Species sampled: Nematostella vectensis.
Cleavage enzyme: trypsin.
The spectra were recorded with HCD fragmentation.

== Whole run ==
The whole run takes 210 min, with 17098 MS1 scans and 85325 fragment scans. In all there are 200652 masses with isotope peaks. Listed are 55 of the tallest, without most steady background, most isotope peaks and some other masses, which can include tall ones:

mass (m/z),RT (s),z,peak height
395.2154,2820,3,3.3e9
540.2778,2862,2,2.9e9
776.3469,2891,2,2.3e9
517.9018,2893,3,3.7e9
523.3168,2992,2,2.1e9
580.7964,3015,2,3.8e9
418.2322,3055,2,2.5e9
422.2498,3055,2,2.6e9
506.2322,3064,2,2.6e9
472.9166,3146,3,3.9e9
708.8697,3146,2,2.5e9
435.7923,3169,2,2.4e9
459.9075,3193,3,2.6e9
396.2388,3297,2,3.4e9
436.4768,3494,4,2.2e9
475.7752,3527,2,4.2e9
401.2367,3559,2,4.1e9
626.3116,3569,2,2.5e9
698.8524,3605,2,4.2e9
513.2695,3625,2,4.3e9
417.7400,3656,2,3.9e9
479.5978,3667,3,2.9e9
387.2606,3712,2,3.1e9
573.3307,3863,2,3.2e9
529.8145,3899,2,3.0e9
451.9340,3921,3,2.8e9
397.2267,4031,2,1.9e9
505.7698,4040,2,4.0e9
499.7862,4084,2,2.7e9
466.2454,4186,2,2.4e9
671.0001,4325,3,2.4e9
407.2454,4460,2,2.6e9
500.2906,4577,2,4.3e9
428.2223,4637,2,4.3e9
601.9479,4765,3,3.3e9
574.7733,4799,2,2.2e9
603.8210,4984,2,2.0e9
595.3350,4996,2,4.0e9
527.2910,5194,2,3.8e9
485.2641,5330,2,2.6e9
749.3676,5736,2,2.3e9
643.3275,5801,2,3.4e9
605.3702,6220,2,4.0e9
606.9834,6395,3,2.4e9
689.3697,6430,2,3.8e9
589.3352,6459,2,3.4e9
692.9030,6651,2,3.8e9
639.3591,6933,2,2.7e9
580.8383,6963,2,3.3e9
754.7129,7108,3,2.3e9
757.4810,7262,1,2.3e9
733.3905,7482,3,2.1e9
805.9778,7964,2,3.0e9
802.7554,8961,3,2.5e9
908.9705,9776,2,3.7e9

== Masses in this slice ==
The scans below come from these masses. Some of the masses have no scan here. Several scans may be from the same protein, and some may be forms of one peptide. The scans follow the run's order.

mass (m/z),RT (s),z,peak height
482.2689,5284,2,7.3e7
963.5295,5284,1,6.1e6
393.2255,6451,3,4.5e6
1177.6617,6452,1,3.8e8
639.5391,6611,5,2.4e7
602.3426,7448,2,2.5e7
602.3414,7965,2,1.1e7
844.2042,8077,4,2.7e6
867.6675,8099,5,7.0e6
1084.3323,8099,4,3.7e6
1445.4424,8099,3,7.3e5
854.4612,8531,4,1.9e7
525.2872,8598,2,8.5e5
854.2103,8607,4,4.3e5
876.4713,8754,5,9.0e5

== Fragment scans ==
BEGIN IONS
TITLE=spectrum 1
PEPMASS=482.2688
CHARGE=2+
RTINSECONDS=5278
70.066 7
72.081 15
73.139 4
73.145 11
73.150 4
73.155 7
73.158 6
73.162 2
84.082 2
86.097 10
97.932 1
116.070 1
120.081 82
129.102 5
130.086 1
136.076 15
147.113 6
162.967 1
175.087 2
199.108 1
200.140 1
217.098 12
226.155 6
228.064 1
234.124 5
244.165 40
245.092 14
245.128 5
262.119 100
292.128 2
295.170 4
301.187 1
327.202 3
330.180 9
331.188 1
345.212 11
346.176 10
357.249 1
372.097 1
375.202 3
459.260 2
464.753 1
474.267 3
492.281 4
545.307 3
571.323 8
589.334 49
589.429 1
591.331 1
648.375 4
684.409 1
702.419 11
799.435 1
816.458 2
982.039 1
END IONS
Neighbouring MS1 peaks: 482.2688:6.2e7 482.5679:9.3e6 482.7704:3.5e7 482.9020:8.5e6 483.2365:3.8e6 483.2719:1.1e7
Assignments:
147.11: y1+
244.17: y2+
345.21: y3+
492.28: y4+
589.33: y5+
295.17: y5++
702.42: y6+
816.46: y7+
262.12: b2+
375.20: b3+
129.10: y1-H2O+
130.09: y1-NH3+
226.16: y2-H2O+
327.20: y3-H2O+
474.27: y4-H2O+
571.32: y5-H2O+
684.41: y6-H2O+
799.44: y7-NH3+
245.09: b2-NH3+
234.12: a2+
199.11: internal TP
245.13: internal PF
346.18: internal PFT
459.26: internal IPFT
70.07: imm. P
84.08: imm. K-NH3
86.10: imm. L/I
120.08: imm. F
Possible identities:
1. FNIPFTPK - secure, 99%
Protein: Vitellogenin (NEMVEDRAFT_v1g205229, A7S177)

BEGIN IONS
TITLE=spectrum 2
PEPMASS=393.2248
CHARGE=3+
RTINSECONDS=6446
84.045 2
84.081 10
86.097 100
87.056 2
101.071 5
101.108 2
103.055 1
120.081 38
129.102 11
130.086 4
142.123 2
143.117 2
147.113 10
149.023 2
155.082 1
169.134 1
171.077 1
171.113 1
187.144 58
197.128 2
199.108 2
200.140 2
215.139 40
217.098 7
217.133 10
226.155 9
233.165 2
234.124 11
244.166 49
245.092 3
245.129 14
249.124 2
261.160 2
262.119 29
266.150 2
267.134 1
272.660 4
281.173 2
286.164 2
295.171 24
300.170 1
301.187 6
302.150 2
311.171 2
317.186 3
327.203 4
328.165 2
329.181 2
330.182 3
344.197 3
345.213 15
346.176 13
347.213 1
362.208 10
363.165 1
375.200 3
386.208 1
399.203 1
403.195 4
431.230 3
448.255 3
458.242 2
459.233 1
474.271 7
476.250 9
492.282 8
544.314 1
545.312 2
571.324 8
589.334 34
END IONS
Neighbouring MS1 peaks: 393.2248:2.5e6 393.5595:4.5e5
Compared with scan 1, this peptide measures about 214.13 Da heavier. The peaks in common include that scan's y1+, y2+, y3+, y4+ and y5++. Moved by the same mass: that scan's b2+ to 476.25 (b4+ here), b3+ to 589.33 (b5+ here).
Assignments:
147.11: y1+
244.17: y2+
345.21: y3+
492.28: y4+
295.17: y5++
215.14: b2+
362.21: b3+
476.25: b4+
589.33: b5+
129.10: y1-H2O+
130.09: y1-NH3+
226.16: y2-H2O+
327.20: y3-H2O+
474.27: y4-H2O+
286.16: y5-H2O++
197.13: b2-H2O+
344.20: b3-H2O+
458.24: b4-H2O+
571.32: b5-H2O+
187.14: a2+
448.26: a4+
171.11: internal TP-CO
199.11: internal TP
217.13: internal PF-CO
233.17: internal LF-CO
234.12: internal FN-CO
245.13: internal PF
249.12: internal FT
261.16: internal LF
262.12: internal FN
328.17: internal PFT-H2O
346.18: internal PFT
375.20: internal LFN
84.08: imm. K-NH3
86.10: imm. L/I
87.06: imm. N
101.11: imm. K
120.08: imm. F
Possible identities:
1. TLFNIPFTPK - secure, 99%
Protein: Vitellogenin (NEMVEDRAFT_v1g205229, A7S177)

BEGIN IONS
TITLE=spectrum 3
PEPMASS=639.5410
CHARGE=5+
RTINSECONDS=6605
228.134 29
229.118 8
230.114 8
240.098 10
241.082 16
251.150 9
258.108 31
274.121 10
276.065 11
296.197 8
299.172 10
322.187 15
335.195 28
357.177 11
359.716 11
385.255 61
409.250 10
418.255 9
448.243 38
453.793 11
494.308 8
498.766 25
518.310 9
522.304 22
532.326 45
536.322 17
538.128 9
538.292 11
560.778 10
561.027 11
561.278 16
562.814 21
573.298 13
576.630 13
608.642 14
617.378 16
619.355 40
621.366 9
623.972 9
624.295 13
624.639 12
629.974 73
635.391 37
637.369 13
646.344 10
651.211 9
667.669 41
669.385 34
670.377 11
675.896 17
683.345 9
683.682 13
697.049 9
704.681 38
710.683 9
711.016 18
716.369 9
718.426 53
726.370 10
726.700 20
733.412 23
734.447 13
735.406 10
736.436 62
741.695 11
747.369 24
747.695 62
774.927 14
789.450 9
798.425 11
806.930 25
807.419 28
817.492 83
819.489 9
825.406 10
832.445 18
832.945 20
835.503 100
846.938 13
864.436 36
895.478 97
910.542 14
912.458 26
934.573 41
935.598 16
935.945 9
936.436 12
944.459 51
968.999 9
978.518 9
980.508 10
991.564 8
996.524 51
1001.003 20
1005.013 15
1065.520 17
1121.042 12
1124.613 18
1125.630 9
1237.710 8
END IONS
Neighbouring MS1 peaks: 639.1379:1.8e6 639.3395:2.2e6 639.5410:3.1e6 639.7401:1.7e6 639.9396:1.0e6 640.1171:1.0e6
Assignments:
385.26: y3+
532.33: y4+
669.39: y5+
335.20: y5++
798.43: y6+
895.48: y7+
448.24: y7++
996.52: y8+
498.77: y8++
1124.61: y9+
562.81: y9++
1237.71: y10+
619.36: y10++
675.90: y11++
733.41: y12++
806.93: y13++
538.29: y13+++
864.44: y14++
576.63: y14+++
944.46: y15++
629.97: y15+++
1001.00: y16++
667.67: y16+++
1065.52: y17++
710.68: y17+++
522.30: b5+
635.39: b6+
736.44: b7+
835.50: b8+
418.26: b8++
934.57: b9+
978.52: y8-H2O+
774.93: y13-CH4SO++
832.45: y14-CH4SO++
912.46: y15-CH4SO++
935.95: y15-NH3++
969.00: y16-CH4SO++
1121.04: y18-NH3++
296.20: b3-H2O+
617.38: b6-H2O+
718.43: b7-H2O+
359.72: b7-H2O++
817.49: b8-H2O+
409.25: b8-H2O++
494.31: a5+
228.13: internal VQ
229.12: internal DL
230.11: internal QE-CO
240.10: internal QE-H2O
251.15: internal HL
258.11: internal QE
274.12: internal LC(cam)
276.07: internal C(cam)D
322.19: internal LAH
357.18: internal VQE
538.13: internal C(cam)DM(ox)D
711.02: y17+++ isotope
832.95: y14-CH4SO++ isotope
Possible identities:
1. VTLAHLTVVQELC(cam)DM(ox)DLLKTPEHFPIR picked at isotope +2 - secure, 99%
Protein: Vitellogenin (NEMVEDRAFT_v1g205229, A7S177)

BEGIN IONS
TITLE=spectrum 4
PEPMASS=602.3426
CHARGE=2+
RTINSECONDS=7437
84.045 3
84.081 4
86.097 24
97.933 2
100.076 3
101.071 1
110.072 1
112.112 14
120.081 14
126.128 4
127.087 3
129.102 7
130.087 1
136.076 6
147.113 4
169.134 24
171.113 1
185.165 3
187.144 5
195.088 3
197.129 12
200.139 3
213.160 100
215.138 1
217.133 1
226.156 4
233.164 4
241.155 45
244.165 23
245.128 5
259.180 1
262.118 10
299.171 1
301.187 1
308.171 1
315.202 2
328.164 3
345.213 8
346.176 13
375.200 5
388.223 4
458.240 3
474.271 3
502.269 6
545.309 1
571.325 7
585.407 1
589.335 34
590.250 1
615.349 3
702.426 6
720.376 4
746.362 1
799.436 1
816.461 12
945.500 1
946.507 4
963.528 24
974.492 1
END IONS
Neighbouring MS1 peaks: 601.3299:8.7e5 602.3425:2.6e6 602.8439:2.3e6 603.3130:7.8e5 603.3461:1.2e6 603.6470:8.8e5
Against scan 2, this peptide measures about 26.02 Da heavier. The peaks in common include that scan's y1+, y2+ and y3+. Shifted by that mass: scan 2's b2+ to 241.16, b3+ to 388.22, b4+ to 502.27, b5+ to 615.35.
Assignments:
147.11: y1+
244.17: y2+
345.21: y3+
589.34: y5+
816.46: y7+
963.53: y8+
241.16: b2+
388.22: b3+
502.27: b4+
615.35: b5+
129.10: y1-H2O+
130.09: y1-NH3+
226.16: y2-H2O+
474.27: y4-H2O+
571.33: y5-H2O+
799.44: y7-NH3+
946.51: y8-NH3+
100.08: a1+
213.16: a2+
217.13: internal PF-CO
245.13: internal PF
262.12: internal FN
328.16: internal PFT-H2O
346.18: internal PFT
375.20: internal LFN
84.08: imm. K-NH3
86.10: imm. L/I
120.08: imm. F
Possible identities:
1. (+26)-TLFNIPFTPK - probable, 85%
2. something unlisted - outside chance, 15%
Protein: Vitellogenin (NEMVEDRAFT_v1g205229, A7S177)

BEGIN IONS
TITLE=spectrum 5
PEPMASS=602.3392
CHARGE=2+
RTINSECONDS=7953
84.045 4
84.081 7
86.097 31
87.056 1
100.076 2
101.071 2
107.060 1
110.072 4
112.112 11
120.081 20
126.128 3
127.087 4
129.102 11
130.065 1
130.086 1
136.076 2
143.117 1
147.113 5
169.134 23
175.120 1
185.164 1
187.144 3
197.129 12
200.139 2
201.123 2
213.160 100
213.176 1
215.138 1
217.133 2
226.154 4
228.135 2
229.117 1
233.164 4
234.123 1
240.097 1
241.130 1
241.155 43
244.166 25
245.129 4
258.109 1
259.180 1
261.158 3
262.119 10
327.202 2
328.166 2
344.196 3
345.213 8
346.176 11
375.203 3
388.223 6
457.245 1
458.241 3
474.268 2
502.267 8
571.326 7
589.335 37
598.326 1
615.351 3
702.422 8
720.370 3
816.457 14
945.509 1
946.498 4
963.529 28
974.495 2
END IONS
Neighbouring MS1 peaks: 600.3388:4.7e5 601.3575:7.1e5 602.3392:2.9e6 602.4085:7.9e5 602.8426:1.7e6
Same precursor as scan 4, but 9 min later. Shared peaks include scan 4's b4+, b5+, y1+, y2+, y3+, y5+, y7+ and y8+.
Assignments:
147.11: y1+
244.17: y2+
345.21: y3+
589.34: y5+
702.42: y6+
816.46: y7+
963.53: y8+
241.16: b2+
388.22: b3+
502.27: b4+
615.35: b5+
129.10: y1-H2O+
130.09: y1-NH3+
226.15: y2-H2O+
327.20: y3-H2O+
474.27: y4-H2O+
571.33: y5-H2O+
946.50: y8-NH3+
598.33: b5-NH3+
100.08: a1+
213.16: a2+
200.14: internal NI-CO
217.13: internal PF-CO
228.14: internal NI
233.16: internal LF-CO
234.12: internal FN-CO
245.13: internal PF
261.16: internal LF
262.12: internal FN
328.17: internal PFT-H2O
346.18: internal PFT
375.20: internal LFN
84.08: imm. K-NH3
86.10: imm. L/I
87.06: imm. N
120.08: imm. F
Possible identities:
1. (+26)-TLFNIPFTPK - favoured, 80%
2. something unlisted - outside chance, 20%
Protein: Vitellogenin (NEMVEDRAFT_v1g205229, A7S177), if the peptide is right

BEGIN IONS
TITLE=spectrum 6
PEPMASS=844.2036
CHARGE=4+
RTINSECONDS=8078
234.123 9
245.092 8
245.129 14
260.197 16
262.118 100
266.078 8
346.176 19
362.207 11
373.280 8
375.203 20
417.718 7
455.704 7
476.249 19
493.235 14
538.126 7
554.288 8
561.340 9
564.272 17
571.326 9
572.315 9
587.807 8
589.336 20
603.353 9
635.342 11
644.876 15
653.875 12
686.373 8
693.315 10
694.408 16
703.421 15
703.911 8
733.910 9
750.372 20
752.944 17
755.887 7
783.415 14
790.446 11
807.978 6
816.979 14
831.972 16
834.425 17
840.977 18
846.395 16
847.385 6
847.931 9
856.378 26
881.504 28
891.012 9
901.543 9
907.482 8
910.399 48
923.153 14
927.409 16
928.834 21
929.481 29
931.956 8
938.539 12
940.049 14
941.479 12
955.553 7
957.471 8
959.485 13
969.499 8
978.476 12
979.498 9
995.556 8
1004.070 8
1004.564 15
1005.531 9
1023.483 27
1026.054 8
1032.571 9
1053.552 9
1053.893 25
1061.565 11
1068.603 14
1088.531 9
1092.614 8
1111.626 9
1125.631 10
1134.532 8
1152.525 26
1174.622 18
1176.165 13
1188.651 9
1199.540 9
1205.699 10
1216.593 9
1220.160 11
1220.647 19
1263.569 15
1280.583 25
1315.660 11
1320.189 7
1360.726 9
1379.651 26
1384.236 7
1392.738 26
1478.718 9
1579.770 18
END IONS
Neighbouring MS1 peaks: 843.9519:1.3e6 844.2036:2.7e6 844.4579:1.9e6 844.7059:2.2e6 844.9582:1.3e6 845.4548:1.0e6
Assignments:
260.20: y2+
373.28: y3+
635.34: y5+
750.37: y6+
910.40: y7+
455.70: y7++
1023.48: y8+
1152.53: y9+
1280.58: y10+
1379.65: y11+
1478.72: y12+
1579.77: y13+
1220.16: y21++
1392.74: y24++
928.83: y24+++
1053.55: y27+++
362.21: b3+
476.25: b4+
589.34: b5+
840.98: b15++
686.37: y6-CH4SO+
959.49: y8-CH4SO+
1088.53: y9-CH4SO+
1216.59: y10-CH4SO+
1315.66: y11-CH4SO+
571.33: b5-H2O+
831.97: b15-H2O++
1360.73: b24-H2O++
561.34: a5+
346.18: internal PFT
375.20: internal LFN
538.13: internal C(cam)DM(ox)D
1053.89: y27+++ isotope
Possible identities:
1. TLFNIPFTPKVTLAHLTVVQELC(cam)DM(ox)DLLK picked at isotope +1 - probable, 90%
Protein: Vitellogenin (NEMVEDRAFT_v1g205229, A7S177)

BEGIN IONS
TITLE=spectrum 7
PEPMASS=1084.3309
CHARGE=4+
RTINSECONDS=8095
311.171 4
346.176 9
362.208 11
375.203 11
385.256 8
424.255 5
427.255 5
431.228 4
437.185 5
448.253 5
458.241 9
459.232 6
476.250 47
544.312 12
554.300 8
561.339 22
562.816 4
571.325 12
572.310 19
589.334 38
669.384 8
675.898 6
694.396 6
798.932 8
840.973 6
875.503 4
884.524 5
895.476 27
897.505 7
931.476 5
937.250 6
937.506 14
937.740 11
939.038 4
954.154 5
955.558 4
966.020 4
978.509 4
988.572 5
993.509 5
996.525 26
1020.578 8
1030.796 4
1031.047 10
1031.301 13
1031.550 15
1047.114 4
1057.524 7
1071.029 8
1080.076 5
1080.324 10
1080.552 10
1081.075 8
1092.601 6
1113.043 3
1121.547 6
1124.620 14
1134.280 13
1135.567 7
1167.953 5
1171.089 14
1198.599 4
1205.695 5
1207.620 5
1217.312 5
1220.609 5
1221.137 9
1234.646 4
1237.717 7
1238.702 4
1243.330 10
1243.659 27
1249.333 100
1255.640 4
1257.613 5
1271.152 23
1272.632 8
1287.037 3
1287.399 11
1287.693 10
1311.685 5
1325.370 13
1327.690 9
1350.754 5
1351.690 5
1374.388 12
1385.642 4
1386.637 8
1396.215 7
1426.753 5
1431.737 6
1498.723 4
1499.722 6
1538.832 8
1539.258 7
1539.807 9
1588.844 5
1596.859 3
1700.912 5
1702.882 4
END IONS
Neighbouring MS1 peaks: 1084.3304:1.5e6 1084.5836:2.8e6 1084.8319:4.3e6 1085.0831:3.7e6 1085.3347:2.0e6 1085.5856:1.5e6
Against scan 2, the neutral mass is about 3156.64 Da heavier. Shared peaks include that scan's b3+, b4+ and b5+.
Assignments:
385.26: y3+
669.38: y5+
895.48: y7+
996.53: y8+
1124.62: y9+
562.82: y9++
1237.72: y10+
675.90: y11++
1596.86: y13+
798.93: y13++
1057.52: y17++
1121.55: y18++
1171.09: y19++
1271.15: y21++
1327.69: y22++
1396.22: y23++
1431.74: y24++
1700.91: y29++
1134.28: y29+++
1167.95: y30+++
1249.33: y32+++
1287.04: y33+++
1030.80: y35++++
362.21: b3+
476.25: b4+
589.33: b5+
1031.55: b9+
840.97: b15++
1047.11: b19++
978.51: y8-H2O+
554.30: y9-NH3++
1113.04: y18-NH3++
458.24: b4-H2O+
571.33: b5-H2O+
572.31: b5-NH3+
939.04: b17-H2O++
988.57: b18-H2O++
1426.75: b25-NH3++
448.25: a4+
561.34: a5+
1080.08: parent-NH3++++
346.18: internal PFT
375.20: internal LFN
1031.05: y35++++ isotope
1031.30: y35++++ 2nd isotope
1080.32: parent-NH3++++ isotope
Possible identities:
1. TLFNIPFTPKVTLAHLTVVQELC(cam)DMDLLKTPEHFPIR - secure, 99%
Protein: Vitellogenin (NEMVEDRAFT_v1g205229, A7S177)

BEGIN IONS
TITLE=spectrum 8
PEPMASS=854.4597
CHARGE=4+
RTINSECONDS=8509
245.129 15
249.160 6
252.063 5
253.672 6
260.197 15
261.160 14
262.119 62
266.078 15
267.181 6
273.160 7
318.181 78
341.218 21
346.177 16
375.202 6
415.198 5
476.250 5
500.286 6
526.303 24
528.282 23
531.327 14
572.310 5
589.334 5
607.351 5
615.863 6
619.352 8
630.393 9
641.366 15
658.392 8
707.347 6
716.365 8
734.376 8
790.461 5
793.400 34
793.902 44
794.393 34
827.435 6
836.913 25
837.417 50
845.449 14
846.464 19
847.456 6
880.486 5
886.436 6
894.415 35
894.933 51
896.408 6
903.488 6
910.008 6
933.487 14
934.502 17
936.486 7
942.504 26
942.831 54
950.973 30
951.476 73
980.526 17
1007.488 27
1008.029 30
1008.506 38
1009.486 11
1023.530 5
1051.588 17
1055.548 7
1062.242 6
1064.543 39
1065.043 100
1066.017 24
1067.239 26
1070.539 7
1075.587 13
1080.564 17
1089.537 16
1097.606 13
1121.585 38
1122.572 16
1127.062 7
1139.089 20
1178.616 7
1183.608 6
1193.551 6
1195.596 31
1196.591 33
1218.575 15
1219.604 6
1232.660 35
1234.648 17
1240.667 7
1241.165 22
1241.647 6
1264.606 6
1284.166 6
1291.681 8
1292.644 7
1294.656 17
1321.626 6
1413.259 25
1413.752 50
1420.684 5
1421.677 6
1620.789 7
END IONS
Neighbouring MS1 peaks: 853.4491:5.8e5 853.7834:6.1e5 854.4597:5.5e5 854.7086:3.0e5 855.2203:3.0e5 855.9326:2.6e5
Assignments:
260.20: y2+
619.35: y5+
734.38: y6+
1007.49: y8+
1241.17: y21++
1291.68: y22++
1413.75: y24++
942.83: y24+++
980.53: y25+++
476.25: b4+
589.33: b5+
934.50: b8+
716.37: y6-H2O+
572.31: b5-NH3+
Possible identities:
1. TLFNIPFTPK(cm)VTLAHLTVVQELC(cam)DMDLLK - outside chance, 30%
2. something unlisted - favoured, 70%
Protein: Vitellogenin (NEMVEDRAFT_v1g205229, A7S177), if the peptide is right

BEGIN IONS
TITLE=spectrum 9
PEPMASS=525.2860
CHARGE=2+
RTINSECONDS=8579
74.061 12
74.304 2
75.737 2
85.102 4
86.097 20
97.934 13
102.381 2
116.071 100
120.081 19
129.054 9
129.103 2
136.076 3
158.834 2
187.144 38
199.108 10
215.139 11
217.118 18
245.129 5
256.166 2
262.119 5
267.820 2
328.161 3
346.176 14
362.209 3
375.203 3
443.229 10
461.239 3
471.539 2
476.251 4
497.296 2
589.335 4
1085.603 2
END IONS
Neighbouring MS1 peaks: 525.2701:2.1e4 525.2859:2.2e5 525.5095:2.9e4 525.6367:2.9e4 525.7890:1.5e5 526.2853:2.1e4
Against scan 2, this peptide measures about 128.10 Da lighter. The peaks in common include that scan's b2+, b3+, b4+ and b5+. Shifted by that mass: scan 2's y2+ to 116.07 (y1+ here), y3+ to 217.12 (y2+ here).
Assignments:
116.07: y1+
217.12: y2+
461.24: y4+
215.14: b2+
362.21: b3+
476.25: b4+
589.34: b5+
199.11: y2-H2O+
346.18: y3-H2O+
443.23: y4-H2O+
74.06: a1+
187.14: a2+
245.13: internal PF
262.12: internal FN
375.20: internal LFN
86.10: imm. L/I
120.08: imm. F
Possible identities:
1. TLFNIPFTP - secure, 99%
Protein: Vitellogenin (NEMVEDRAFT_v1g205229, A7S177)

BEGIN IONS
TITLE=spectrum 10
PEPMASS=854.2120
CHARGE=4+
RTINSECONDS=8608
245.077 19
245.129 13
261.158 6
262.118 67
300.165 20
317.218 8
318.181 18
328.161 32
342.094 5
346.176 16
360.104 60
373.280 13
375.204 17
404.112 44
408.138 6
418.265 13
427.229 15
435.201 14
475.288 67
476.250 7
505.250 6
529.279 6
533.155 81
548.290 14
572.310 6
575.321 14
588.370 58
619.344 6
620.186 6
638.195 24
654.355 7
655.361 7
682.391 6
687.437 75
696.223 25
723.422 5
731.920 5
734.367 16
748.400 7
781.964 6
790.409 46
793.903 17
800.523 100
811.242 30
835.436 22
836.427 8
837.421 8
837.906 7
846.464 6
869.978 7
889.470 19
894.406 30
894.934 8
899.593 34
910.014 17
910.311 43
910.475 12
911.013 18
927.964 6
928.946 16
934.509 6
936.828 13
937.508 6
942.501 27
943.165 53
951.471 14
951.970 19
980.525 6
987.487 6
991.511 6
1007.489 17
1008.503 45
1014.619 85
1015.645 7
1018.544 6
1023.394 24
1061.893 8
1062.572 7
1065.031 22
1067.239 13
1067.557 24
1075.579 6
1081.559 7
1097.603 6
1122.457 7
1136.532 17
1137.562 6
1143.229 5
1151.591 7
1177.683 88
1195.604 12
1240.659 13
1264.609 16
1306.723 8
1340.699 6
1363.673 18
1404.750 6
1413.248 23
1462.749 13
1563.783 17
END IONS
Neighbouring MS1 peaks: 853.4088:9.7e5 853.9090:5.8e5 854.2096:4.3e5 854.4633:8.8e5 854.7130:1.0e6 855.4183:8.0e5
Assignments:
373.28: y3+
619.34: y5+
734.37: y6+
894.41: y7+
1007.49: y8+
1136.53: y9+
1264.61: y10+
1363.67: y11+
1462.75: y12+
1563.78: y13+
1240.66: y21++
1413.25: y24++
942.50: y24+++
1067.24: y27+++
476.25: b4+
934.51: b8+
1404.75: y24-NH3++
572.31: b5-NH3+
Possible identities:
1. TLFNIPFTPKVTLAH(cam)LTVVQELC(cam)DMDLLK - outside chance, 20%
2. TLFNIPFTPK(cam)VTLAHLTVVQELC(cam)DMDLLK - outside chance, 15%
3. something unlisted - favoured, 65%
The peaks do not settle the modification site.
Protein: Vitellogenin (NEMVEDRAFT_v1g205229, A7S177), if the peptide is right

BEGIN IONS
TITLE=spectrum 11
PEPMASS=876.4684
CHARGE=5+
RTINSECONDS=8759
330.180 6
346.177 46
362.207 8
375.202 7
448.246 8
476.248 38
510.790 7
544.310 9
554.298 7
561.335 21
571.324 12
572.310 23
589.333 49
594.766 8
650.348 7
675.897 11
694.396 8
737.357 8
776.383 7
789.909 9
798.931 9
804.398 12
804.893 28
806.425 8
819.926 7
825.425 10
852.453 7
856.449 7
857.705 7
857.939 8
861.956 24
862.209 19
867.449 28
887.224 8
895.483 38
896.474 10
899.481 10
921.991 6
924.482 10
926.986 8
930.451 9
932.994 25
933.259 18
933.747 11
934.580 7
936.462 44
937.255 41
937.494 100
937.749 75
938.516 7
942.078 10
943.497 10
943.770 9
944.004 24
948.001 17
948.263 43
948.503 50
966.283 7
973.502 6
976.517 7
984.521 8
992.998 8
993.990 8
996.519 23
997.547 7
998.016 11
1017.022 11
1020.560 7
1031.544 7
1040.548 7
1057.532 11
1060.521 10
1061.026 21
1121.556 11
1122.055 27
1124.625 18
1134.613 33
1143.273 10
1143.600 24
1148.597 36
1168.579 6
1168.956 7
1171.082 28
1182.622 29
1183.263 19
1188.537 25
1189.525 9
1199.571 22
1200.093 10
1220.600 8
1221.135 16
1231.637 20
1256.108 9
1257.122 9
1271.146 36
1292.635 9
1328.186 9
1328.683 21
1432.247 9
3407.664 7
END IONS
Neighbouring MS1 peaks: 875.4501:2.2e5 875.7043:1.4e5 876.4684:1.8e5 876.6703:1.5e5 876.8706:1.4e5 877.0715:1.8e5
Assignments:
895.48: y7+
448.25: y7++
996.52: y8+
1124.63: y9+
675.90: y11++
798.93: y13++
856.45: y14++
936.46: y15++
993.00: y16++
1057.53: y17++
1121.56: y18++
1171.08: y19++
1220.60: y20++
1271.15: y21++
1182.62: y30+++
1231.64: y31+++
362.21: b3+
476.25: b4+
589.33: b5+
1031.54: b9+
694.40: b12++
554.30: y9-NH3++
571.32: b5-H2O+
572.31: b5-NH3+
561.34: a5+
346.18: internal PFT
375.20: internal LFN
1122.06: y18++ isotope
Possible identities:
1. TLFNIPFTPK(fo)VTLAH(ox)LTVVQELC(cam)DMDLLKTPEHFPIR - outside chance, 20%
2. TLFNIP(ox)FTPK(fo)VTLAHLTVVQELC(cam)DMDLLKTPEHFPIR - outside chance, 10%
3. TLFNIPFTP(ox)K(fo)VTLAHLTVVQELC(cam)DMDLLKTPEHFPIR - outside chance, 10%
4. something unlisted - uncertain, 60%
The peaks do not settle the modification site.
Protein: Vitellogenin (NEMVEDRAFT_v1g205229, A7S177), if the peptide is right

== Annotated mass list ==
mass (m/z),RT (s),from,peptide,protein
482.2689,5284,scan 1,FNIPFTPK,Vitellogenin (A7S177)
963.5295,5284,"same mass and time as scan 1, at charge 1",FNIPFTPK,Vitellogenin (A7S177)
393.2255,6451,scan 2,TLFNIPFTPK,Vitellogenin (A7S177)
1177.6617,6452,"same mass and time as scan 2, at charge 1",TLFNIPFTPK,Vitellogenin (A7S177)
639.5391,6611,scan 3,VTLAHLTVVQELC(cam)DM(ox)DLLKTPEHFPIR picked at isotope +2,Vitellogenin (A7S177)
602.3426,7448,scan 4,(+26)-TLFNIPFTPK,Vitellogenin (A7S177)
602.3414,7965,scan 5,(+26)-TLFNIPFTPK (uncertain),"Vitellogenin (A7S177), if the peptide is right"
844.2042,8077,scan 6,TLFNIPFTPKVTLAHLTVVQELC(cam)DM(ox)DLLK picked at isotope +1,Vitellogenin (A7S177)
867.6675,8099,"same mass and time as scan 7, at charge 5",TLFNIPFTPKVTLAHLTVVQELC(cam)DMDLLKTPEHFPIR,Vitellogenin (A7S177)
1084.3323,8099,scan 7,TLFNIPFTPKVTLAHLTVVQELC(cam)DMDLLKTPEHFPIR,Vitellogenin (A7S177)
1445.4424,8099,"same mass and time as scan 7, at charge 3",TLFNIPFTPKVTLAHLTVVQELC(cam)DMDLLKTPEHFPIR,Vitellogenin (A7S177)
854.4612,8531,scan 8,TLFNIPFTPK(cm)VTLAHLTVVQELC(cam)DMDLLK (only a guess),"Vitellogenin (A7S177), if the peptide is right"
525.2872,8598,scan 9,TLFNIPFTP,Vitellogenin (A7S177)
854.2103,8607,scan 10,TLFNIPFTPKVTLAH(cam)LTVVQELC(cam)DMDLLK (only a guess),"Vitellogenin (A7S177), if the peptide is right"
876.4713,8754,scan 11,TLFNIPFTPK(fo)VTLAH(ox)LTVVQELC(cam)DMDLLKTPEHFPIR (only a guess),"Vitellogenin (A7S177), if the peptide is right"

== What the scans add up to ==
- Scans 1, 2, 3, 4, 6, 7 and 9: 6 peptides of Vitellogenin (NEMVEDRAFT_v1g205229, A7S177). These scans cover residues 477-513 of its 1488 residues. Scans 5, 8, 10 and 11 may belong here too.